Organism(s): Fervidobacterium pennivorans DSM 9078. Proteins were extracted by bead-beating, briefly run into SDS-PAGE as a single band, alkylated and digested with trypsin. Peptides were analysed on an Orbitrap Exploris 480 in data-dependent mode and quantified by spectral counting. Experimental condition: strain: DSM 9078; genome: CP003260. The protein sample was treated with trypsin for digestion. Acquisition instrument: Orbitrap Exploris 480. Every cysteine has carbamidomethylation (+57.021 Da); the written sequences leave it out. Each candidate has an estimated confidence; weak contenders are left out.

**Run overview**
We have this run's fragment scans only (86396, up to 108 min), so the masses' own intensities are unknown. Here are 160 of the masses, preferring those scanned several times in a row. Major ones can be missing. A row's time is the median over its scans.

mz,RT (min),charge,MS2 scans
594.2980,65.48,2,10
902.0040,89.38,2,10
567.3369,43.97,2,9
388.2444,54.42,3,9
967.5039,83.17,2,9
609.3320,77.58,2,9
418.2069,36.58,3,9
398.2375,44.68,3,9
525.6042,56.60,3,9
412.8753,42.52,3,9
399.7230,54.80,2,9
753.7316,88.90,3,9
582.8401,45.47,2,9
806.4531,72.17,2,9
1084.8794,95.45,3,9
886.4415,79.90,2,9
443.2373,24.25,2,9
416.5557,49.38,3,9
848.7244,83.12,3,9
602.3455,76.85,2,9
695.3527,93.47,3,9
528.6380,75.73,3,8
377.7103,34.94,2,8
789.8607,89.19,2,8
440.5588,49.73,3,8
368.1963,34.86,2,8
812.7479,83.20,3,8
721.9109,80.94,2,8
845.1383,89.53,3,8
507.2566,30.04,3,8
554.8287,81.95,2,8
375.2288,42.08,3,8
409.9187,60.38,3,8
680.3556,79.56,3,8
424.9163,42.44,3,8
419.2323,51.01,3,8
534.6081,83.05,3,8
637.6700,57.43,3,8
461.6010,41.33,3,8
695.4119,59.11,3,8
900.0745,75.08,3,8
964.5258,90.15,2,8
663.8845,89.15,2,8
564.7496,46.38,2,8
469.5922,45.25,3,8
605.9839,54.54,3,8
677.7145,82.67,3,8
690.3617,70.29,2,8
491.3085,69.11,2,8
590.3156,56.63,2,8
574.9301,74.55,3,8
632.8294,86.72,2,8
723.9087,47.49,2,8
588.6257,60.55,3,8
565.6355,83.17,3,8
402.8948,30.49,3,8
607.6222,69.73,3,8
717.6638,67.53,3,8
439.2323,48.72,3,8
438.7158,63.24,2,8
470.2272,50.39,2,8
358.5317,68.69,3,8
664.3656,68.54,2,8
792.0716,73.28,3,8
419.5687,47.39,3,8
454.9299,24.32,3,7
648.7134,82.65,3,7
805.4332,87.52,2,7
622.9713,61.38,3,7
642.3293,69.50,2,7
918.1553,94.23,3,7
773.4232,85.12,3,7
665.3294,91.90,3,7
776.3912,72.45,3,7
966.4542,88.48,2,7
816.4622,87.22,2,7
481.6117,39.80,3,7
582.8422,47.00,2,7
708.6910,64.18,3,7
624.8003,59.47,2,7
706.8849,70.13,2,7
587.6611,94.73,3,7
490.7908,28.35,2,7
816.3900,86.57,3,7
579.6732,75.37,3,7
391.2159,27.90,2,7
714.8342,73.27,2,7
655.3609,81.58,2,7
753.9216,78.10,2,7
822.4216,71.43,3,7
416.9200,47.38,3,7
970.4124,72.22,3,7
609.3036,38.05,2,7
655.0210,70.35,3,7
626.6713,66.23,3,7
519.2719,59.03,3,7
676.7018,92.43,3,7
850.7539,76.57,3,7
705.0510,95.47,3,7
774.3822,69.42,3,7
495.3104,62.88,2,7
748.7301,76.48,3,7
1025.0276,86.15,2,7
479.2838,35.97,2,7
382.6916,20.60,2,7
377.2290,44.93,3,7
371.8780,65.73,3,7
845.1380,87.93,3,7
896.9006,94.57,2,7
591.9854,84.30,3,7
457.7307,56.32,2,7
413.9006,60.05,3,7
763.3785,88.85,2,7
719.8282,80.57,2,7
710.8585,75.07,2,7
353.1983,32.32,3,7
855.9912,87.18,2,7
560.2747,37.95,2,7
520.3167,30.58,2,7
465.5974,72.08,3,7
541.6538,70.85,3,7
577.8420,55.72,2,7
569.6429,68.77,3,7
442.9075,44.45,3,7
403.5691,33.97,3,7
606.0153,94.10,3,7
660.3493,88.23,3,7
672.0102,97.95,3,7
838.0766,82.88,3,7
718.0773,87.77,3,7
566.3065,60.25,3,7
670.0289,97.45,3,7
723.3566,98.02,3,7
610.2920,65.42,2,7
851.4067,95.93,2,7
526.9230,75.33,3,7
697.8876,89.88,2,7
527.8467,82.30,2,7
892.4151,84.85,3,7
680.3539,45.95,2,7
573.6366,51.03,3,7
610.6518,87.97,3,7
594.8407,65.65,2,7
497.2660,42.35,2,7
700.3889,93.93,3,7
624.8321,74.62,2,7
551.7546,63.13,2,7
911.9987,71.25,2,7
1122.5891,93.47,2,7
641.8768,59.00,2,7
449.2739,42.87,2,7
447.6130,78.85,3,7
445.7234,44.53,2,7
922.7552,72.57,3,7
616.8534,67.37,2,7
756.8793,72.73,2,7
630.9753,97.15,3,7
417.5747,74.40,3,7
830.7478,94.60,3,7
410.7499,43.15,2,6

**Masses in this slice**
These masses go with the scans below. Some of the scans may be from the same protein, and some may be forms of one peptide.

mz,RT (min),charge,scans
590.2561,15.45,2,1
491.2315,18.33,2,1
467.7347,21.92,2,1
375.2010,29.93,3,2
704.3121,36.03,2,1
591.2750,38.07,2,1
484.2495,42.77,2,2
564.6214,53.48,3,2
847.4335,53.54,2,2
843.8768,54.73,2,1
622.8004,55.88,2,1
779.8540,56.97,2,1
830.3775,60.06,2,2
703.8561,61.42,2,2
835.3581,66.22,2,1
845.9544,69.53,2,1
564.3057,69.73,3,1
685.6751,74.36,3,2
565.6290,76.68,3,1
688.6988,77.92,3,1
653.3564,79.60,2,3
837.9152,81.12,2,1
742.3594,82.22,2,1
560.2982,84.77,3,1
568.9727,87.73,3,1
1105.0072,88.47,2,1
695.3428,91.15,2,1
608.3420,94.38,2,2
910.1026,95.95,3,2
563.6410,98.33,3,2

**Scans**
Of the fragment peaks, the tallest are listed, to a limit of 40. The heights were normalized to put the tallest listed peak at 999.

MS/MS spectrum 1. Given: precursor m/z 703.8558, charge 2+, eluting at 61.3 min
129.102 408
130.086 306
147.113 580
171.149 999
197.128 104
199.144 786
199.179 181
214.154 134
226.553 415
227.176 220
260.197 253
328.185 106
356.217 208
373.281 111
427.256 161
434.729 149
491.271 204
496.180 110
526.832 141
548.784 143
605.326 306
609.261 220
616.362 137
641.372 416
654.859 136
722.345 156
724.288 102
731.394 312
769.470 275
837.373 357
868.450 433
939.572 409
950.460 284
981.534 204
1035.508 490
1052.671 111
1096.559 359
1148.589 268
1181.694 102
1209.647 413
Sequences that fit:
1. QLSQFNEWVQK | 0.60
2. other | 0.40
Annotated peaks:
y_1: 147.113
y_7: 950.460
y_1-H2O: 129.102
y_1-NH3: 130.086
a_2: 214.154

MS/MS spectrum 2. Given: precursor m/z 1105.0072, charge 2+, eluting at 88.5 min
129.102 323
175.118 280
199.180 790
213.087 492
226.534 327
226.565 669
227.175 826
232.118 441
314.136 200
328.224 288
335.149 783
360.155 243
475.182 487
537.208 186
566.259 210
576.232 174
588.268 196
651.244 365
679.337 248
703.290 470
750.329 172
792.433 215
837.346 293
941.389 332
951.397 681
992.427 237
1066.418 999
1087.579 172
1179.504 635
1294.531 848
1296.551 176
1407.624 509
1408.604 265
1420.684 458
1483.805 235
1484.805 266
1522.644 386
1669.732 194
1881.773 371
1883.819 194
Sequences that fit:
1. LITPDFDLDIDNSVNSDCR | 0.99
Annotated peaks:
y_1: 175.118
y_2: 335.149
y_4: 537.208
y_5: 651.244
y_6: 750.329
y_7: 837.346
y_8: 951.397
y_9: 1066.418
y_10: 1179.504
y_11: 1294.531
y_12: 1407.624
y_13: 1522.644
y_14: 1669.732
y_16: 1881.773
y_16^2+: 941.389
b_2: 227.175
b_3: 328.224
a_2: 199.180
PD internal: 213.087
TPD internal: 314.136
PDF internal: 360.155
PDFD internal: 475.182
PDFDL internal: 588.268
PDFDLD internal: 703.290

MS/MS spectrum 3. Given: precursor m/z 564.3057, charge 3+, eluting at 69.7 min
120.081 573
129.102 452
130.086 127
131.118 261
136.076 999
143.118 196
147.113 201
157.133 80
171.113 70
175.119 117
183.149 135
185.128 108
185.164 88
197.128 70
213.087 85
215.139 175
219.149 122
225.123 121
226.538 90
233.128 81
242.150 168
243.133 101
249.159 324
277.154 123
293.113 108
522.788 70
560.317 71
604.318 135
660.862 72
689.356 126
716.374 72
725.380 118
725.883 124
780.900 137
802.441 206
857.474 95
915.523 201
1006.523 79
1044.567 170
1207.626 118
Sequences that fit:
1. LQELYELIERQEK | 0.99
Annotated peaks:
y_1: 147.113
y_4: 560.317
y_5: 689.356
y_6: 802.441
y_7: 915.523
y_8: 1044.567
y_8^2+: 522.788
y_9: 1207.626
y_9^2+: 604.318
y_10^2+: 660.862
y_11^2+: 725.380
b_2: 242.150
y_1-H2O: 129.102
y_1-NH3: 130.086
y_11-H2O^2+: 716.374
y_12-NH3^2+: 780.900
b_2-NH3: 225.123
EL-CO internal: 215.139
EL internal: 243.133
LY-CO internal: 249.159
LY internal: 277.154
YE internal: 293.113
imm(Y): 136.076
y_11^2+ M+1: 725.883

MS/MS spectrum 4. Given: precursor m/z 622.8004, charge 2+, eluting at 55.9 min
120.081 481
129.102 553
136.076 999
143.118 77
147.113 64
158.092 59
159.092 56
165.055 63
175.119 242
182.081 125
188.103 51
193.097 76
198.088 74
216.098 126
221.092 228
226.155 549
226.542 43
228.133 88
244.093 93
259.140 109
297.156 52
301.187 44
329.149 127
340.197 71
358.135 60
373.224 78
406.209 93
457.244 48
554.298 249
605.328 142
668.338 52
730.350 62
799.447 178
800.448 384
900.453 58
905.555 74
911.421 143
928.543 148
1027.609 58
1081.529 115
Sequences that fit:
1. YGINENPKFY | 0.99
Annotated peaks:
y_1: 182.081
y_2: 329.149
y_3: 457.244
y_4: 554.298
y_5: 668.338
y_7: 911.421
y_9: 1081.529
b_2: 221.092
a_2: 193.097
NE-CO internal: 216.098
PK internal: 226.155
IN internal: 228.133
NE internal: 244.093
NPK internal: 340.197
NEN internal: 358.135
PKF internal: 373.224
imm(F): 120.081
imm(Y): 136.076

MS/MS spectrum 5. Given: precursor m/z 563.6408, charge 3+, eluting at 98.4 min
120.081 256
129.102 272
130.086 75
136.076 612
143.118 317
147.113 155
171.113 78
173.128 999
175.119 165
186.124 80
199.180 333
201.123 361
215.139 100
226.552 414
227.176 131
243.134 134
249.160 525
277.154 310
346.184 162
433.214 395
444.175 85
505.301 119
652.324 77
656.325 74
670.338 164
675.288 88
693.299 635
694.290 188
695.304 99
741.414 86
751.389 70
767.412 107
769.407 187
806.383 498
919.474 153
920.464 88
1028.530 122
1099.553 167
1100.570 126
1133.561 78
Sequences that fit:
1. TVLYIANFFKDVMK | 0.90
Annotated peaks:
y_1: 147.113
y_6: 767.412
y_8: 1028.530
y_9: 1099.553
b_2: 201.123
y_1-H2O: 129.102
y_1-NH3: 130.086
a_2: 173.128
imm(F): 120.081
imm(Y): 136.076

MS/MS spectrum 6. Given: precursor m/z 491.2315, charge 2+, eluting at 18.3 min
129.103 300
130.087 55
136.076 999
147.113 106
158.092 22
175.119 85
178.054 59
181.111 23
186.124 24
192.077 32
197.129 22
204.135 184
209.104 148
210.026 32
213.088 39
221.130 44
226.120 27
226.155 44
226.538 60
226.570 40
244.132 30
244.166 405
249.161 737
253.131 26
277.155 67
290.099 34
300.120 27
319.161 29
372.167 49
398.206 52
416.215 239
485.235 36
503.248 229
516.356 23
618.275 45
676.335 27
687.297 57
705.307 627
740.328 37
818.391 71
Sequences that fit:
1. YISDSPDGK | 0.99
Annotated peaks:
y_1: 147.113
y_2: 204.135
y_3: 319.161
y_4: 416.215
y_5: 503.248
y_6: 618.275
y_7: 705.307
y_8: 818.391
b_2: 277.155
y_1-H2O: 129.103
y_1-NH3: 130.087
y_2-H2O: 186.124
y_4-H2O: 398.206
y_5-H2O: 485.235
y_7-H2O: 687.297
a_2: 249.161
PD internal: 213.088
SDS internal: 290.099
DSP internal: 300.120
imm(Y): 136.076

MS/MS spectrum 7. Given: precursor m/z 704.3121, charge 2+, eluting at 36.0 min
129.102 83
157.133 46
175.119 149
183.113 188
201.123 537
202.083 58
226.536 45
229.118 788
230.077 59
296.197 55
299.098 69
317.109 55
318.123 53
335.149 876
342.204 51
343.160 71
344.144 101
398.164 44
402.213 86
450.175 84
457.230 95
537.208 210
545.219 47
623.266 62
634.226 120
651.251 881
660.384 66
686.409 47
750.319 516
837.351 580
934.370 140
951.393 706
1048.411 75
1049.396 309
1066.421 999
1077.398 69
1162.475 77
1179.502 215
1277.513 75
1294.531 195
Against scan 2, the neutral mass is about 801.39 Da lighter. The peaks in common include scan 2's y_4, y_5, y_6, y_7, y_8, y_9, y_10 and y_11.
Sequences that fit:
1. LDIDNSVNSDCR | 0.99
Annotated peaks:
y_1: 175.119
y_2: 335.149
y_3: 450.175
y_4: 537.208
y_5: 651.251
y_6: 750.319
y_7: 837.351
y_8: 951.393
y_9: 1066.421
y_10: 1179.502
y_11: 1294.531
b_2: 229.118
b_3: 342.204
b_4: 457.230
y_2-NH3: 318.123
y_5-NH3: 634.226
y_8-NH3: 934.370
y_9-H2O: 1048.411
y_9-NH3: 1049.396
y_10-NH3: 1162.475
y_11-NH3: 1277.513
a_2: 201.123
NS internal: 202.083
DN internal: 230.077
DNS-H2O internal: 299.098
DNS internal: 317.109
IDN internal: 343.160
DID internal: 344.144

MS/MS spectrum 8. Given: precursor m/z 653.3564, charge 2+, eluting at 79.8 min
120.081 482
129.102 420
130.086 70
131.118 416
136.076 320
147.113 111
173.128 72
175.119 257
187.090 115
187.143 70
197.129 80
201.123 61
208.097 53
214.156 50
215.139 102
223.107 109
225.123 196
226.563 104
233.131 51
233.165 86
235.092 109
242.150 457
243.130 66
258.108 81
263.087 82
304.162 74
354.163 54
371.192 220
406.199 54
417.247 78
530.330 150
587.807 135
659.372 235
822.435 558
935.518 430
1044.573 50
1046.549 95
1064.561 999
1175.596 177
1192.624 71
Compared with scan 3, this peptide measures about 385.20 Da lighter. The peaks in common include that scan's b_2. Moved by the same mass: that scan's y_4 to 175.119 (y_1 here), y_5 to 304.162 (y_2 here), y_6 to 417.247 (y_3 here), y_7 to 530.330 (y_4 here), y_8 to 659.372 (y_5 here).
Sequences that fit:
1. LQELYELIER | 0.99
Annotated peaks:
y_1: 175.119
y_2: 304.162
y_3: 417.247
y_4: 530.330
y_5: 659.372
y_6: 822.435
y_7: 935.518
y_8: 1064.561
y_9: 1192.624
b_2: 242.150
b_3: 371.192
y_8-H2O: 1046.549
y_9-NH3: 1175.596
y_9-H2O^2+: 587.807
b_2-NH3: 225.123
b_3-NH3: 354.163
a_2: 214.156
QE internal: 258.108
ELY internal: 406.199
imm(Y): 136.076

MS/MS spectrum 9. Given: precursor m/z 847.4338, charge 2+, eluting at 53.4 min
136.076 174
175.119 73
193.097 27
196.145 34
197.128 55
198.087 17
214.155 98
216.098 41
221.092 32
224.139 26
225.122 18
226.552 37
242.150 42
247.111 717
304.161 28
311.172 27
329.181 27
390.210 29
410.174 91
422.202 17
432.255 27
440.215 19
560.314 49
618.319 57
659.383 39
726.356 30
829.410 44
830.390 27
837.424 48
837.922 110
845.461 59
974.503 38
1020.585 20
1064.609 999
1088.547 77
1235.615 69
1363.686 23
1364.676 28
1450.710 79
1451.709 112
Sequences that fit:
1. QLSQFNEWVQKER selected as M+2 | 0.99
Annotated peaks:
y_1: 175.119
y_2: 304.161
y_3: 432.255
y_4: 560.314
y_5: 659.383
y_6: 845.461
y_7: 974.503
y_8: 1088.547
y_9: 1235.615
y_10: 1363.686
y_11: 1450.710
b_2: 242.150
b_3: 329.181
b_2-H2O: 224.139
b_2-NH3: 225.122
b_3-H2O: 311.172
b_4-NH3: 440.215
a_2: 214.155
precursor-H2O^2+: 837.424
precursor-NH3^2+: 837.922
y_11 M+1: 1451.709

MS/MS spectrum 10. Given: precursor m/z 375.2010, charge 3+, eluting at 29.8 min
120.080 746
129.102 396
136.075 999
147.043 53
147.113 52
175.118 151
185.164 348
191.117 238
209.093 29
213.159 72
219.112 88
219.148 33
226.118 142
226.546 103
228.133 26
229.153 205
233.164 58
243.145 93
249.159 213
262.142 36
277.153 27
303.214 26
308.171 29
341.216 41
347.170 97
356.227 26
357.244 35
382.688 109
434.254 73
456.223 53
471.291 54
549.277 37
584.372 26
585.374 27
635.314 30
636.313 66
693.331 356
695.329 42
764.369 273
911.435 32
Sequences that fit:
1. VIFAGSDMKR | 0.99
Annotated peaks:
y_1: 175.118
y_2: 303.214
y_3: 434.254
y_4: 549.277
y_5: 636.313
y_6: 693.331
y_6^2+: 347.170
y_7: 764.369
y_7^2+: 382.688
y_8: 911.435
y_8^2+: 456.223
b_2: 213.159
a_2: 185.164
FA-CO internal: 191.117
FA internal: 219.112
imm(F): 120.080

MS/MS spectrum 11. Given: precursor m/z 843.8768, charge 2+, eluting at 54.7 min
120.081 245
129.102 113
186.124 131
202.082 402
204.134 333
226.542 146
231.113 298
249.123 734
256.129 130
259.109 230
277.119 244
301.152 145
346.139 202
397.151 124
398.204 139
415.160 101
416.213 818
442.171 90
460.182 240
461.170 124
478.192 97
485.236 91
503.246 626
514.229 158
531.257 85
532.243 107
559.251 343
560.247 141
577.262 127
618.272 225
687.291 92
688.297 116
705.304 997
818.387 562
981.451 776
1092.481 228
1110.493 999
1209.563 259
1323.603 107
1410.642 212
Compared with scan 6, the neutral mass is about 705.29 Da heavier. Recurring here: scan 6's y_2, y_4, y_5, y_6, y_7 and y_8.
Sequences that fit:
1. EFSNVEYISDSPDGK | 0.99
Annotated peaks:
y_2: 204.134
y_4: 416.213
y_5: 503.246
y_6: 618.272
y_7: 705.304
y_8: 818.387
y_9: 981.451
y_10: 1110.493
y_11: 1209.563
y_12: 1323.603
y_13: 1410.642
b_2: 277.119
b_4: 478.192
b_5: 577.262
y_1-H2O: 129.102
y_2-H2O: 186.124
y_3-H2O: 301.152
y_4-H2O: 398.204
y_5-H2O: 485.236
y_7-H2O: 687.291
y_10-H2O: 1092.481
b_2-H2O: 259.109
b_3-H2O: 346.139
b_4-H2O: 460.182
b_4-NH3: 461.170
b_5-H2O: 559.251
b_6-H2O: 688.297
a_2: 249.123
SN internal: 202.082
imm(F): 120.081

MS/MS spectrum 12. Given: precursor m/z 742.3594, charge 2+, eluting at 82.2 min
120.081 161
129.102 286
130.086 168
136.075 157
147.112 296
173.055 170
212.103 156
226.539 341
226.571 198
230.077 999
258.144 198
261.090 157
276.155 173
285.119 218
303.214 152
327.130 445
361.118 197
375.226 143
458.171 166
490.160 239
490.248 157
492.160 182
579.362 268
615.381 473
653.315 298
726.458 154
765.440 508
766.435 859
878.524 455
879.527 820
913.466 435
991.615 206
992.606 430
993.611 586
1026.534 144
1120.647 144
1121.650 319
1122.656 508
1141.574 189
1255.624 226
Sequences that fit:
1. MPNDLFLYDVEK | 0.99
Annotated peaks:
y_1: 147.112
y_2: 276.155
y_3: 375.226
y_4: 490.248
y_5: 653.315
y_7: 913.466
y_8: 1026.534
y_9: 1141.574
y_10: 1255.624
b_4: 458.171
y_1-H2O: 129.102
y_1-NH3: 130.086
y_2-H2O: 258.144
PND internal: 327.130
imm(F): 120.081
imm(Y): 136.075

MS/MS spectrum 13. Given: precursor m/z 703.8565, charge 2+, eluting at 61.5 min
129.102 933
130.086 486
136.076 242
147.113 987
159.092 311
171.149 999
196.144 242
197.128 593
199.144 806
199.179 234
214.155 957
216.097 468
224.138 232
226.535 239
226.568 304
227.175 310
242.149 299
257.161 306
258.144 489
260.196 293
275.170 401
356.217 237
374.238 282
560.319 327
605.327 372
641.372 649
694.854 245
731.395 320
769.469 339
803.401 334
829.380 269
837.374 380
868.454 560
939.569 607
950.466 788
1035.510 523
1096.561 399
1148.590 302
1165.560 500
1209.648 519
Sequences that fit:
1. QLSQFNEWVQK | 0.99
Annotated peaks:
y_1: 147.113
y_2: 275.170
y_3: 374.238
y_4: 560.319
y_6: 803.401
y_7: 950.466
y_9: 1165.560
b_2: 242.149
y_1-H2O: 129.102
y_1-NH3: 130.086
y_2-H2O: 257.161
y_2-NH3: 258.144
b_2-H2O: 224.138
b_7-H2O: 829.380
a_2: 214.155
precursor-H2O^2+: 694.854
imm(W): 159.092

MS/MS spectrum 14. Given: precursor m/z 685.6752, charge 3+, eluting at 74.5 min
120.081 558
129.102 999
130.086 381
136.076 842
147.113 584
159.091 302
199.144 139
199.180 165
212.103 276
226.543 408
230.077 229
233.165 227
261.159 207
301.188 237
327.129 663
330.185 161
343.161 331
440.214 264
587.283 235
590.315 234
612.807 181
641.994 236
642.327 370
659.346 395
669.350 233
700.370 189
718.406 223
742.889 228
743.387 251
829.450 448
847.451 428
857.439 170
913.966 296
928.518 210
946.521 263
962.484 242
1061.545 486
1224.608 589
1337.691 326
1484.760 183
Compared with scan 12, the neutral mass is about 571.30 Da heavier. Shared peaks include scan 12's y_1. Shifted by that mass: scan 12's y_2 to 847.451 (y_7 here), y_3 to 946.521 (y_8 here), y_4 to 1061.545 (y_9 here), y_5 to 1224.608 (y_10 here), y_7 to 1484.760 (y_12 here).
Sequences that fit:
1. MPNDLFLYDVEKNETVK | 0.99
Annotated peaks:
y_1: 147.113
y_5: 590.315
y_6: 718.406
y_7: 847.451
y_8: 946.521
y_9: 1061.545
y_10: 1224.608
y_10^2+: 612.807
y_11: 1337.691
y_11^2+: 669.350
y_12: 1484.760
y_12^2+: 742.889
y_15^2+: 913.966
y_16^2+: 962.484
y_16^3+: 641.994
y_1-H2O: 129.102
y_1-NH3: 130.086
y_8-H2O: 928.518
PN internal: 212.103
ND internal: 230.077
LF-CO internal: 233.165
LF internal: 261.159
PND internal: 327.129
NDL internal: 343.161
PNDL internal: 440.214
PNDLF internal: 587.283
PNDLFL internal: 700.370
imm(F): 120.081
imm(Y): 136.076
y_16^3+ M+1: 642.327
y_12^2+ M+1: 743.387

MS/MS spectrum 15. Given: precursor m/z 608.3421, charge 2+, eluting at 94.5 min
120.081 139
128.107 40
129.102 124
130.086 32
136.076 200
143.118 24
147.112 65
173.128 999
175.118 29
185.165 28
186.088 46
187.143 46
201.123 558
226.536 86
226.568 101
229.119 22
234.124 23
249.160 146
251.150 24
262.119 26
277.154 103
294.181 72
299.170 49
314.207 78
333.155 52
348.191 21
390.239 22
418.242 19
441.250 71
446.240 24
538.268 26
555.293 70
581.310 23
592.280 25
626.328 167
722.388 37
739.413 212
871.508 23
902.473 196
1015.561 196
Against scan 5, the neutral mass is about 473.23 Da lighter. The peaks in common include that scan's b_2 and y_1. Moved by the same mass: scan 5's y_6 to 294.181 (y_2 here), y_8 to 555.293 (y_4 here), y_9 to 626.328 (y_5 here).
Sequences that fit:
1. TVLYIANFFK | 0.99
Annotated peaks:
y_1: 147.112
y_2: 294.181
y_3: 441.250
y_4: 555.293
y_5: 626.328
y_6: 739.413
y_7: 902.473
y_8: 1015.561
b_2: 201.123
b_3: 314.207
y_1-H2O: 129.102
y_1-NH3: 130.086
y_2-NH3: 277.154
y_4-NH3: 538.268
y_6-NH3: 722.388
a_2: 173.128
AN internal: 186.088
NF-CO internal: 234.124
NF internal: 262.119
IAN internal: 299.170
ANF internal: 333.155
YIA internal: 348.191
LYI internal: 390.239
IANF internal: 446.240
imm(F): 120.081
imm(Y): 136.076

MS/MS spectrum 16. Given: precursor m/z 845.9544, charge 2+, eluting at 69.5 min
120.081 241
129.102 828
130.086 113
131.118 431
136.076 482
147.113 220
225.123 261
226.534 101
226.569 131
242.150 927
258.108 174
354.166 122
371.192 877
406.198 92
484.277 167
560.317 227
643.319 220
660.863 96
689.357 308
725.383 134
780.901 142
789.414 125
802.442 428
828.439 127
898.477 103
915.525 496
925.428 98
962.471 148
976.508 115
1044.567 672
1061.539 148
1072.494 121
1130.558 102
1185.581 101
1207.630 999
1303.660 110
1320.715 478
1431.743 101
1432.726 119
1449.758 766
The same neutral mass as scan 3, at another charge and at about the same time. The peaks in common include that scan's y_4, y_5, y_6, y_7, y_8, y_9, y_10^2+ and y_11^2+.
Sequences that fit:
1. LQELYELIERQEK | 0.99
Annotated peaks:
y_1: 147.113
y_4: 560.317
y_5: 689.357
y_6: 802.442
y_7: 915.525
y_8: 1044.567
y_9: 1207.630
y_10: 1320.715
y_10^2+: 660.863
y_11: 1449.758
y_11^2+: 725.383
y_12^2+: 789.414
b_2: 242.150
b_3: 371.192
b_4: 484.277
y_1-H2O: 129.102
y_1-NH3: 130.086
y_11-H2O: 1431.743
y_11-NH3: 1432.726
y_12-NH3^2+: 780.901
b_2-NH3: 225.123
b_3-NH3: 354.166
QE internal: 258.108
ELY internal: 406.198
imm(Y): 136.076

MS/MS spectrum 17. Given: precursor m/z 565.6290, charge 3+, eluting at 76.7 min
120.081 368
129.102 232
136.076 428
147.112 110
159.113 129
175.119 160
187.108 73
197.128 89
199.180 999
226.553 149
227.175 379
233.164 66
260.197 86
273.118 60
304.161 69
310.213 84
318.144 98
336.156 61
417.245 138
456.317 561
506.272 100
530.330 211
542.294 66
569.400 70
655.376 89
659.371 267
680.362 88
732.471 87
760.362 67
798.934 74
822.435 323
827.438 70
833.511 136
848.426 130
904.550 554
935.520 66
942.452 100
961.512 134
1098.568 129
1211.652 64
Relative to scan 8, this peptide measures about 389.17 Da heavier. Shared peaks include that scan's y_1, y_2, y_3, y_4, y_5, y_6 and y_7. Shifted by that mass: that scan's b_3 to 760.362 (b_6 here).
Sequences that fit:
1. NM(+15.99)KLQELYELIER | 0.99
Annotated peaks:
y_1: 175.119
y_2: 304.161
y_3: 417.245
y_4: 530.330
y_5: 659.371
y_6: 822.435
y_7: 935.520
b_6: 760.362
imm(Y): 136.076
Likely interfering peptide: IIATYIPVLK, charge 2, m/z 565.86; its peaks: y_1 147.112, b_2 227.175, y_2 260.197, y_4 456.317, y_5 569.400, y_7 833.511, y_8 904.550

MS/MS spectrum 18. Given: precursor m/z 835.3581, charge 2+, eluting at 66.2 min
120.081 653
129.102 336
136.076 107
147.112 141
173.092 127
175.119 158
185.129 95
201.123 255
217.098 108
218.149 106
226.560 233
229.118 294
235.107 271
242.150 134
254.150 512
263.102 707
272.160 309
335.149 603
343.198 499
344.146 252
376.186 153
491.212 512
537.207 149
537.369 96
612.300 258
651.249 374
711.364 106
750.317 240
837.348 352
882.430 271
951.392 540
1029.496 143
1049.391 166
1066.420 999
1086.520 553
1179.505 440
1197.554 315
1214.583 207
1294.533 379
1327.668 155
Compared with scan 7, the neutral mass is about 262.09 Da heavier. The peaks in common include that scan's y_4, y_5, y_6, y_7, y_8, y_9, y_10 and y_11. Moved by the same mass: that scan's b_2 to 491.212 (b_4 here).
Sequences that fit:
1. FDLDIDNSVNSDCR | 0.99
Annotated peaks:
y_1: 175.119
y_2: 335.149
y_4: 537.207
y_5: 651.249
y_6: 750.317
y_7: 837.348
y_8: 951.392
y_9: 1066.420
y_10: 1179.505
y_11: 1294.533
b_2: 263.102
b_3: 376.186
b_4: 491.212
y_9-NH3: 1049.391
a_2: 235.107
DL-CO internal: 201.123
DL internal: 229.118
DLD internal: 344.146
imm(F): 120.081

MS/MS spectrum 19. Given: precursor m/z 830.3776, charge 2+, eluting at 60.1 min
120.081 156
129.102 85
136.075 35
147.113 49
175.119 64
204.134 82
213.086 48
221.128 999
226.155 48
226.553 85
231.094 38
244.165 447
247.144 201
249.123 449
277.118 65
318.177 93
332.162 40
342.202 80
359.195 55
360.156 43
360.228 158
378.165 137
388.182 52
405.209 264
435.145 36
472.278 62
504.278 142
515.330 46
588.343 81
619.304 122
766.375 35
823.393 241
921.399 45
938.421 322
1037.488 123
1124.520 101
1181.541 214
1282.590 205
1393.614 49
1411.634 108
Sequences that fit:
1. TFETGSVDGFDVSNGK | 0.99
Annotated peaks:
y_1: 147.113
y_2: 204.134
y_3: 318.177
y_4: 405.209
y_5: 504.278
y_6: 619.304
y_7: 766.375
y_8: 823.393
y_9: 938.421
y_10: 1037.488
y_11: 1124.520
y_12: 1181.541
y_13: 1282.590
y_14: 1411.634
b_2: 249.123
b_3: 378.165
y_1-H2O: 129.102
y_4-NH3: 388.182
y_9-NH3: 921.399
y_14-H2O: 1393.614
b_3-H2O: 360.156
a_2: 221.128
FE internal: 277.118
imm(F): 120.081

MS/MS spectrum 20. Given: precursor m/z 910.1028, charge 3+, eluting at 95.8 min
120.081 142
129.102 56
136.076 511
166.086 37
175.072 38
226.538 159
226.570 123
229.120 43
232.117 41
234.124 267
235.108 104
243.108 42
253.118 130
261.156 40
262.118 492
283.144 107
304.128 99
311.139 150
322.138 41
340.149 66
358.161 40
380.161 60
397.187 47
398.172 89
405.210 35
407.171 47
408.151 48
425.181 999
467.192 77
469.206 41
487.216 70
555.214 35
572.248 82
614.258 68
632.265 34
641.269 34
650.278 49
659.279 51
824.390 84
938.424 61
Sequences that fit:
1. LDISGNVEQLTFETGSVDGFDVSNGK | 0.60
2. other | 0.40
Annotated peaks:
y_4: 405.210
y_9: 938.424
b_2: 229.120
y_1-H2O: 129.102
imm(F): 120.081

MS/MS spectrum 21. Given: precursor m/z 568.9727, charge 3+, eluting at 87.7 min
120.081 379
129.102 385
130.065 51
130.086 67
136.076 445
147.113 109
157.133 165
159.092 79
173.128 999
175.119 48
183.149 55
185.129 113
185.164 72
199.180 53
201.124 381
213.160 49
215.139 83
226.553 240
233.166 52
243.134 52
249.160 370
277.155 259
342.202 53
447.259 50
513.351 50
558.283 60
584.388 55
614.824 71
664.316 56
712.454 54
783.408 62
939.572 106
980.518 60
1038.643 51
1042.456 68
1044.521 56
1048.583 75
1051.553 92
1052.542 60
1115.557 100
Compared with scan 5, this peptide measures about 16.00 Da heavier. The peaks in common include that scan's b_2 and y_1. Shifted by that mass: scan 5's y_6 to 783.408, y_8 to 1044.521, y_9 to 1115.557.
Sequences that fit:
1. TVLYIANFFKDVM(+15.99)K | 0.90
Annotated peaks:
y_1: 147.113
y_6: 783.408
y_8: 1044.521
y_9: 1115.557
y_9^2+: 558.283
y_10^2+: 614.824
b_2: 201.124
y_1-H2O: 129.102
y_1-NH3: 130.086
y_8-CH4SO: 980.518
b_9-H2O: 1051.553
b_9-NH3: 1052.542
a_2: 173.128
IA-CO internal: 157.133
IA internal: 185.129
VL-CO internal: 185.164
VL internal: 213.160
LY-CO internal: 249.160
LY internal: 277.155
imm(F): 120.081
imm(Y): 136.076

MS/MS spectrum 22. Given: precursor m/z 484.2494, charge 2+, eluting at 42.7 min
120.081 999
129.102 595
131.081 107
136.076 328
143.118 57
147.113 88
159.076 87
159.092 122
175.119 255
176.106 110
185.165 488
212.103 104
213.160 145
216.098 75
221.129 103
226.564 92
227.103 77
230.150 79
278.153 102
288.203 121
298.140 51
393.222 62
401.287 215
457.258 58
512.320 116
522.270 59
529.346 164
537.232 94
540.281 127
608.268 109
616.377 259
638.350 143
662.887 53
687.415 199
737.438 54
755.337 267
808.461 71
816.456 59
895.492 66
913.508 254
Compared with scan 10, the neutral mass is about 156.10 Da lighter. Recurring here: scan 10's b_2. Moved by the same mass: scan 10's y_2 to 147.113 (y_1 here), y_3 to 278.153 (y_2 here), y_6 to 537.232 (y_5 here), y_7 to 608.268 (y_6 here), y_8 to 755.337 (y_7 here).
Sequences that fit:
1. VIFAGSDMK | 0.99
Annotated peaks:
y_1: 147.113
y_2: 278.153
y_5: 537.232
y_6: 608.268
y_7: 755.337
b_2: 213.160
y_1-H2O: 129.102
a_2: 185.165
AGS internal: 216.098
imm(F): 120.081
Likely interfering peptide: FTKYPEASQIIR, charge 3, m/z 484.93; its peaks: y_1 175.119, y_2 288.203, y_3 401.287, y_4 529.346, b_4 540.281, y_5 616.377, y_6 687.415, y_7 816.456, y_8 913.508

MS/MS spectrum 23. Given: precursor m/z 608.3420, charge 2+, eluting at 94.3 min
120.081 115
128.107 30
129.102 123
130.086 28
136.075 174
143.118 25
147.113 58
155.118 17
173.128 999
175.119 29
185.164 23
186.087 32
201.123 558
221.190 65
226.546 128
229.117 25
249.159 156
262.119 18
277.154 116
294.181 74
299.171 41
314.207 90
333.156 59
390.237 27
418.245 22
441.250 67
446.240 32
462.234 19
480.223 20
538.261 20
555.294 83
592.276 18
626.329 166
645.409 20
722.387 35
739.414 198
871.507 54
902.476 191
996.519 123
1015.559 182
Same precursor as scan 15 and at about the same time. Recurring here: that scan's y_1, y_2, y_3, y_4, y_5, y_6, y_7 and y_8.
Sequences that fit:
1. TVLYIANFFK | 0.99
Annotated peaks:
y_1: 147.113
y_2: 294.181
y_3: 441.250
y_4: 555.294
y_5: 626.329
y_6: 739.414
y_7: 902.476
y_8: 1015.559
b_2: 201.123
b_3: 314.207
y_1-H2O: 129.102
y_1-NH3: 130.086
y_2-NH3: 277.154
y_4-NH3: 538.261
y_6-NH3: 722.387
a_2: 173.128
AN internal: 186.087
NF internal: 262.119
IAN internal: 299.171
ANF internal: 333.156
LYI internal: 390.237
IANF internal: 446.240
YIAN internal: 462.234
ANFF internal: 480.223
imm(F): 120.081
imm(Y): 136.075

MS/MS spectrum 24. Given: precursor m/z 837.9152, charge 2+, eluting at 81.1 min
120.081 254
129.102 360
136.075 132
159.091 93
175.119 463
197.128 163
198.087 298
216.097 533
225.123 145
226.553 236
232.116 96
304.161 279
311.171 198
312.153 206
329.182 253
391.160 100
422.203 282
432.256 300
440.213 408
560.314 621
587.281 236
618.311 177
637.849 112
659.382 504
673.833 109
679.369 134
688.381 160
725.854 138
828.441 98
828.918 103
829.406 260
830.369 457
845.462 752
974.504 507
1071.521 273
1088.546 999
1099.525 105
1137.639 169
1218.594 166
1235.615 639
Sequences that fit:
1. (-17.03)-QLSQFNEWVQKER | 0.99
Annotated peaks:
y_1: 175.119
y_2: 304.161
y_3: 432.256
y_4: 560.314
y_5: 659.382
y_6: 845.462
y_7: 974.504
y_8: 1088.546
y_9: 1235.615
y_9^2+: 618.311
y_11^2+: 725.854
b_2: 225.123
b_3: 312.153
b_4: 440.213
b_5: 587.281
b_7: 830.369
y_6-NH3: 828.441
y_8-NH3: 1071.521
y_9-NH3: 1218.594
y_10-NH3^2+: 673.833
b_4-H2O: 422.203
a_2: 197.128
precursor-NH3^2+: 829.406
SQ-H2O internal: 198.087
SQ internal: 216.097
LSQ-H2O internal: 311.171
LSQ internal: 329.182
FNE internal: 391.160
imm(F): 120.081
imm(W): 159.091

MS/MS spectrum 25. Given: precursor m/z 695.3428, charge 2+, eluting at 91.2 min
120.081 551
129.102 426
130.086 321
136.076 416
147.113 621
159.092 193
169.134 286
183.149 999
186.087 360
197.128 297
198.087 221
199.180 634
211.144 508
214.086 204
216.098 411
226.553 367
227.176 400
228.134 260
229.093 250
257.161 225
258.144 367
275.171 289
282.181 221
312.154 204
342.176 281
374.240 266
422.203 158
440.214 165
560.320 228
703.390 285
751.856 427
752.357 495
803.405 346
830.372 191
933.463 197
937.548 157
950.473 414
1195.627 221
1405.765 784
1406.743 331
Relative to scan 13, the neutral mass is about 17.03 Da lighter. Shared peaks include scan 13's y_1, y_2, y_3, y_4, y_6 and y_7.
Sequences that fit:
1. (-17.03)-QLSQFNEWVQK | 0.99
Annotated peaks:
y_1: 147.113
y_2: 275.171
y_3: 374.240
y_4: 560.320
y_6: 803.405
y_7: 950.473
b_3: 312.154
b_4: 440.214
b_7: 830.372
y_1-H2O: 129.102
y_1-NH3: 130.086
y_2-H2O: 257.161
y_2-NH3: 258.144
b_4-H2O: 422.203
a_2: 197.128
imm(F): 120.081
imm(W): 159.092

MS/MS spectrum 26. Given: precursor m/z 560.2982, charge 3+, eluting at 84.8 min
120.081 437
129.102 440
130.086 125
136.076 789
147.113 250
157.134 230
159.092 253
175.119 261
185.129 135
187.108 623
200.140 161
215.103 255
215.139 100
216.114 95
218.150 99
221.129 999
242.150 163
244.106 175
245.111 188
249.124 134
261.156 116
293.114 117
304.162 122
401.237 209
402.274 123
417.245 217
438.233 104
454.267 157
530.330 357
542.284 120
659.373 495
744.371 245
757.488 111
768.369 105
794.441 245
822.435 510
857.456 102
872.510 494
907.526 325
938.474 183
Against scan 17, this peptide measures about 15.99 Da lighter. Shared peaks include that scan's y_1, y_2, y_3, y_4, y_5 and y_6. Shifted by that mass: that scan's b_6 to 744.371.
Sequences that fit:
1. NMKLQELYELIER | 0.99
Annotated peaks:
y_1: 175.119
y_2: 304.162
y_3: 417.245
y_4: 530.330
y_5: 659.373
y_6: 822.435
b_6: 744.371
b_7: 857.456
imm(Y): 136.076

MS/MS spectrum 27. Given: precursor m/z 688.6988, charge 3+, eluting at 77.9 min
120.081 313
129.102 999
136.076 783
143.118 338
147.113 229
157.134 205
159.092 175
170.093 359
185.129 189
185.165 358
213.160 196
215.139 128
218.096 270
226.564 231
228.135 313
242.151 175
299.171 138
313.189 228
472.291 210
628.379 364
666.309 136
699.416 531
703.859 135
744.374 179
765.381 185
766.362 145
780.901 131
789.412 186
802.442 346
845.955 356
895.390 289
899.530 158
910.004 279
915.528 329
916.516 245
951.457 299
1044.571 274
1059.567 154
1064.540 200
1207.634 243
Relative to scan 3, this peptide measures about 373.18 Da heavier. The peaks in common include that scan's y_1, y_6, y_7, y_8 and y_9.
Sequences that fit:
1. NMKLQELYELIERQEK | 0.99
Annotated peaks:
y_1: 147.113
y_6: 802.442
y_7: 915.528
y_8: 1044.571
y_9: 1207.634
y_12^2+: 789.412
y_13^2+: 845.955
y_14^2+: 910.004
b_6: 744.374
y_1-H2O: 129.102
y_12-NH3^2+: 780.901
a_2: 218.096
imm(Y): 136.076
Likely interfering peptide: SHENLANELCSIAGVPSIR, charge 3, m/z 689.68; its peaks: y_4 472.291, y_6 628.379, y_7 699.416, b_8 895.390, y_9 899.530, y_10 1059.567

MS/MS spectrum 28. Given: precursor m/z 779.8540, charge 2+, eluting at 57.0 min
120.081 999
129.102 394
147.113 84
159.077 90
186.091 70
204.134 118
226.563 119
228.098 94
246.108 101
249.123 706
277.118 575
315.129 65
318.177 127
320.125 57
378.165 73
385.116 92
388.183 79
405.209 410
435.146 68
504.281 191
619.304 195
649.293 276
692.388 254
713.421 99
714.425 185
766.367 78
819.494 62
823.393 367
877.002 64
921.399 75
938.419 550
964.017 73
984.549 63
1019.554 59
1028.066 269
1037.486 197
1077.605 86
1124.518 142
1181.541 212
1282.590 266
Against scan 19, the neutral mass is about 101.05 Da lighter. Recurring here: that scan's y_6, y_7, y_8, y_9, y_10, y_11, y_12 and y_13. Moved by the same mass: that scan's b_3 to 277.118 (b_2 here).
Sequences that fit:
1. FETGSVDGFDVSNGK | 0.99
Annotated peaks:
y_1: 147.113
y_2: 204.134
y_3: 318.177
y_4: 405.209
y_5: 504.281
y_6: 619.304
y_7: 766.367
y_8: 823.393
y_9: 938.419
y_10: 1037.486
y_11: 1124.518
y_12: 1181.541
y_13: 1282.590
b_2: 277.118
b_3: 378.165
y_1-H2O: 129.102
y_4-NH3: 388.183
y_9-NH3: 921.399
a_2: 249.123
TG internal: 159.077
TGS-H2O internal: 228.098
TGS internal: 246.108
DGF internal: 320.125
imm(F): 120.081

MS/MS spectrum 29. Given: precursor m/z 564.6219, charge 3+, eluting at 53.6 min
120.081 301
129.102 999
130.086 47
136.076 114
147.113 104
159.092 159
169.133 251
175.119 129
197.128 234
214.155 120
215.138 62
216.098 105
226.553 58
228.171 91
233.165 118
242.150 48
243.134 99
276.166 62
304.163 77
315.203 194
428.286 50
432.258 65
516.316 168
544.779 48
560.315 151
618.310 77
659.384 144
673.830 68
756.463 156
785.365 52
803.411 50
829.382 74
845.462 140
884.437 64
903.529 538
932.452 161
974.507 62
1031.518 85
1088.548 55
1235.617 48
Compared with scan 24, this peptide measures about 17.03 Da heavier. Recurring here: scan 24's y_3, y_4, y_5, y_6, y_7, y_8, y_9 and y_9^2+. Moved by the same mass: that scan's b_2 to 242.150.
Sequences that fit:
1. QLSQFNEWVQKER | 0.99
Annotated peaks:
y_1: 175.119
y_2: 304.163
y_3: 432.258
y_4: 560.315
y_5: 659.384
y_6: 845.462
y_7: 974.507
y_8: 1088.548
y_8^2+: 544.779
y_9: 1235.617
y_9^2+: 618.310
b_2: 242.150
y_10-NH3^2+: 673.830
b_7-H2O: 829.382
a_2: 214.155
imm(F): 120.081
imm(W): 159.092

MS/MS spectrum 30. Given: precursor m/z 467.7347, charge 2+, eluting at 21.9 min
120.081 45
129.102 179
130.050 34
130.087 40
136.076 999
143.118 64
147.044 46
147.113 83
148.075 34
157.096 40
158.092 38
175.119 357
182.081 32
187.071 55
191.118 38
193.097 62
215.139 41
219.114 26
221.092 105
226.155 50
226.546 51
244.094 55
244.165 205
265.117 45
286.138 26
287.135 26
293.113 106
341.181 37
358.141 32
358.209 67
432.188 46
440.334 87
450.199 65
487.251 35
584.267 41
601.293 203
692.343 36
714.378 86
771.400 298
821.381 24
Against scan 4, this peptide measures about 310.13 Da lighter. Shared peaks include scan 4's b_2. Moved by the same mass: that scan's y_3 to 147.113 (y_1 here), y_4 to 244.165 (y_2 here), y_5 to 358.209 (y_3 here), y_7 to 601.293 (y_5 here), y_9 to 771.400 (y_7 here).
Sequences that fit:
1. YGINENPK | 0.99
Annotated peaks:
y_1: 147.113
y_2: 244.165
y_3: 358.209
y_4: 487.251
y_5: 601.293
y_6: 714.378
y_7: 771.400
b_2: 221.092
y_1-H2O: 129.102
y_1-NH3: 130.087
y_2-H2O: 226.155
y_3-NH3: 341.181
y_5-NH3: 584.267
a_2: 193.097
NE internal: 244.094
imm(Y): 136.076

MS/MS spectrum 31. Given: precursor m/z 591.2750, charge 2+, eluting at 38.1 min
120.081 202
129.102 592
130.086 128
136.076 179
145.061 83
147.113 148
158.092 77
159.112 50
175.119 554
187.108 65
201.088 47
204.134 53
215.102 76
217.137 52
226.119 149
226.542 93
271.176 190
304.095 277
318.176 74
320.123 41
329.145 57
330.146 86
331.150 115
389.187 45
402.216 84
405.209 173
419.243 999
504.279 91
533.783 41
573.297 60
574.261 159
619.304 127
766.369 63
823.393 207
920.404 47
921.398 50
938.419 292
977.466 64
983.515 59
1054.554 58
Compared with scan 28, the neutral mass is about 377.16 Da lighter. Recurring here: that scan's y_2, y_3, y_4, y_5, y_6, y_7, y_8 and y_9.
Sequences that fit:
1. GSVDGFDVSNGK | 0.99
Annotated peaks:
y_1: 147.113
y_2: 204.134
y_3: 318.176
y_4: 405.209
y_5: 504.279
y_6: 619.304
y_7: 766.369
y_8: 823.393
y_9: 938.419
b_2: 145.061
y_1-H2O: 129.102
y_1-NH3: 130.086
y_2-NH3: 187.108
y_9-H2O: 920.404
y_9-NH3: 921.398
b_3-H2O: 226.119
DGF internal: 320.123
imm(F): 120.081

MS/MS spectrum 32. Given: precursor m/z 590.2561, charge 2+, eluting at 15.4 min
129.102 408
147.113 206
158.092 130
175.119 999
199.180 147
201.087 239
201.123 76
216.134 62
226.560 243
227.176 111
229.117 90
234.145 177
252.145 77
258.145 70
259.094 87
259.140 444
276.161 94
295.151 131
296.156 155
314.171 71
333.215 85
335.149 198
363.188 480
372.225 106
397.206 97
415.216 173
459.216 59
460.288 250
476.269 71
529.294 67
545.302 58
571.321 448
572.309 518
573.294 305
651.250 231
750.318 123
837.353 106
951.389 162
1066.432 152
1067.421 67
Against scan 7, the neutral mass is about 228.11 Da lighter. The peaks in common include that scan's b_2, y_1, y_2, y_5, y_6, y_7, y_8 and y_9.
Sequences that fit:
1. IDNSVNSDCR | 0.99
Annotated peaks:
y_1: 175.119
y_2: 335.149
y_5: 651.250
y_6: 750.318
y_7: 837.353
y_8: 951.389
y_9: 1066.432
b_2: 229.117
y_1-NH3: 158.092
a_2: 201.123

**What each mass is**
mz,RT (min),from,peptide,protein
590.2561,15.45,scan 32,IDNSVNSDCR,Dipeptidyl aminopeptidase/acylaminoacyl peptidase (H9UDK2)
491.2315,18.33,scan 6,YISDSPDGK,Dipeptidyl aminopeptidase/acylaminoacyl peptidase (H9UDK2)
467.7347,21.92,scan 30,YGINENPK,Dipeptidyl aminopeptidase/acylaminoacyl peptidase (H9UDK2)
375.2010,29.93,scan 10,VIFAGSDMKR,Dipeptidyl aminopeptidase/acylaminoacyl peptidase (H9UDK2)
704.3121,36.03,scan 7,LDIDNSVNSDCR,Dipeptidyl aminopeptidase/acylaminoacyl peptidase (H9UDK2)
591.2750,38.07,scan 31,GSVDGFDVSNGK,Dipeptidyl aminopeptidase/acylaminoacyl peptidase (H9UDK2)
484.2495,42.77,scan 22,VIFAGSDMK,Dipeptidyl aminopeptidase/acylaminoacyl peptidase (H9UDK2)
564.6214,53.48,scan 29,QLSQFNEWVQKER,Dipeptidyl aminopeptidase/acylaminoacyl peptidase (H9UDK2)
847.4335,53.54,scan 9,QLSQFNEWVQKER selected as M+2,Dipeptidyl aminopeptidase/acylaminoacyl peptidase (H9UDK2)
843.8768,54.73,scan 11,EFSNVEYISDSPDGK,Dipeptidyl aminopeptidase/acylaminoacyl peptidase (H9UDK2)
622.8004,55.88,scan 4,YGINENPKFY,Dipeptidyl aminopeptidase/acylaminoacyl peptidase (H9UDK2)
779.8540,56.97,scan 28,FETGSVDGFDVSNGK,Dipeptidyl aminopeptidase/acylaminoacyl peptidase (H9UDK2)
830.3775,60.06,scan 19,TFETGSVDGFDVSNGK,Dipeptidyl aminopeptidase/acylaminoacyl peptidase (H9UDK2)
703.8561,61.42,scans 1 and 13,QLSQFNEWVQK,Dipeptidyl aminopeptidase/acylaminoacyl peptidase (H9UDK2)
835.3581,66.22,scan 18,FDLDIDNSVNSDCR,Dipeptidyl aminopeptidase/acylaminoacyl peptidase (H9UDK2)
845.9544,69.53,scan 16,LQELYELIERQEK,Dipeptidyl aminopeptidase/acylaminoacyl peptidase (H9UDK2)
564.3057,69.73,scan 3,LQELYELIERQEK,Dipeptidyl aminopeptidase/acylaminoacyl peptidase (H9UDK2)
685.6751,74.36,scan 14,MPNDLFLYDVEKNETVK,Dipeptidyl aminopeptidase/acylaminoacyl peptidase (H9UDK2)
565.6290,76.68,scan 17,NM(+15.99)KLQELYELIER,Dipeptidyl aminopeptidase/acylaminoacyl peptidase (H9UDK2)
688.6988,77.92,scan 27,NMKLQELYELIERQEK,Dipeptidyl aminopeptidase/acylaminoacyl peptidase (H9UDK2)
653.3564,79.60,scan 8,LQELYELIER,Dipeptidyl aminopeptidase/acylaminoacyl peptidase (H9UDK2)
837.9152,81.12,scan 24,(-17.03)-QLSQFNEWVQKER,Dipeptidyl aminopeptidase/acylaminoacyl peptidase (H9UDK2)
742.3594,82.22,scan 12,MPNDLFLYDVEK,Dipeptidyl aminopeptidase/acylaminoacyl peptidase (H9UDK2)
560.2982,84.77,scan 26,NMKLQELYELIER,Dipeptidyl aminopeptidase/acylaminoacyl peptidase (H9UDK2)
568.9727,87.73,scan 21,TVLYIANFFKDVM(+15.99)K,Dipeptidyl aminopeptidase/acylaminoacyl peptidase (H9UDK2)
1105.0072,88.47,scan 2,LITPDFDLDIDNSVNSDCR,Dipeptidyl aminopeptidase/acylaminoacyl peptidase (H9UDK2)
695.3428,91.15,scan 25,(-17.03)-QLSQFNEWVQK,Dipeptidyl aminopeptidase/acylaminoacyl peptidase (H9UDK2)
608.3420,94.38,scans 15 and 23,TVLYIANFFK,Dipeptidyl aminopeptidase/acylaminoacyl peptidase (H9UDK2)
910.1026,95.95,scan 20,LDISGNVEQLTFETGSVDGFDVSNGK (uncertain),"Dipeptidyl aminopeptidase/acylaminoacyl peptidase (H9UDK2), if the peptide is right"
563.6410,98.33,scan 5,TVLYIANFFKDVMK,Dipeptidyl aminopeptidase/acylaminoacyl peptidase (H9UDK2)

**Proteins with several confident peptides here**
- Scans 2, 3, 4, 5, 6, 7, 8, 9, 10, 11, 12, 13, 14, 15, 16, 17, 18, 19, 21, 22, 23, 24, 25, 26, 27, 28, 29, 30, 31 and 32: 23 peptides of Dipeptidyl aminopeptidase/acylaminoacyl peptidase (Ferpe_1527, H9UDK2). These scans cover residues 202-247, 266-285, 296-314, 353-368 and 376-404 of its 668 residues. Scans 1 and 20 may belong here too.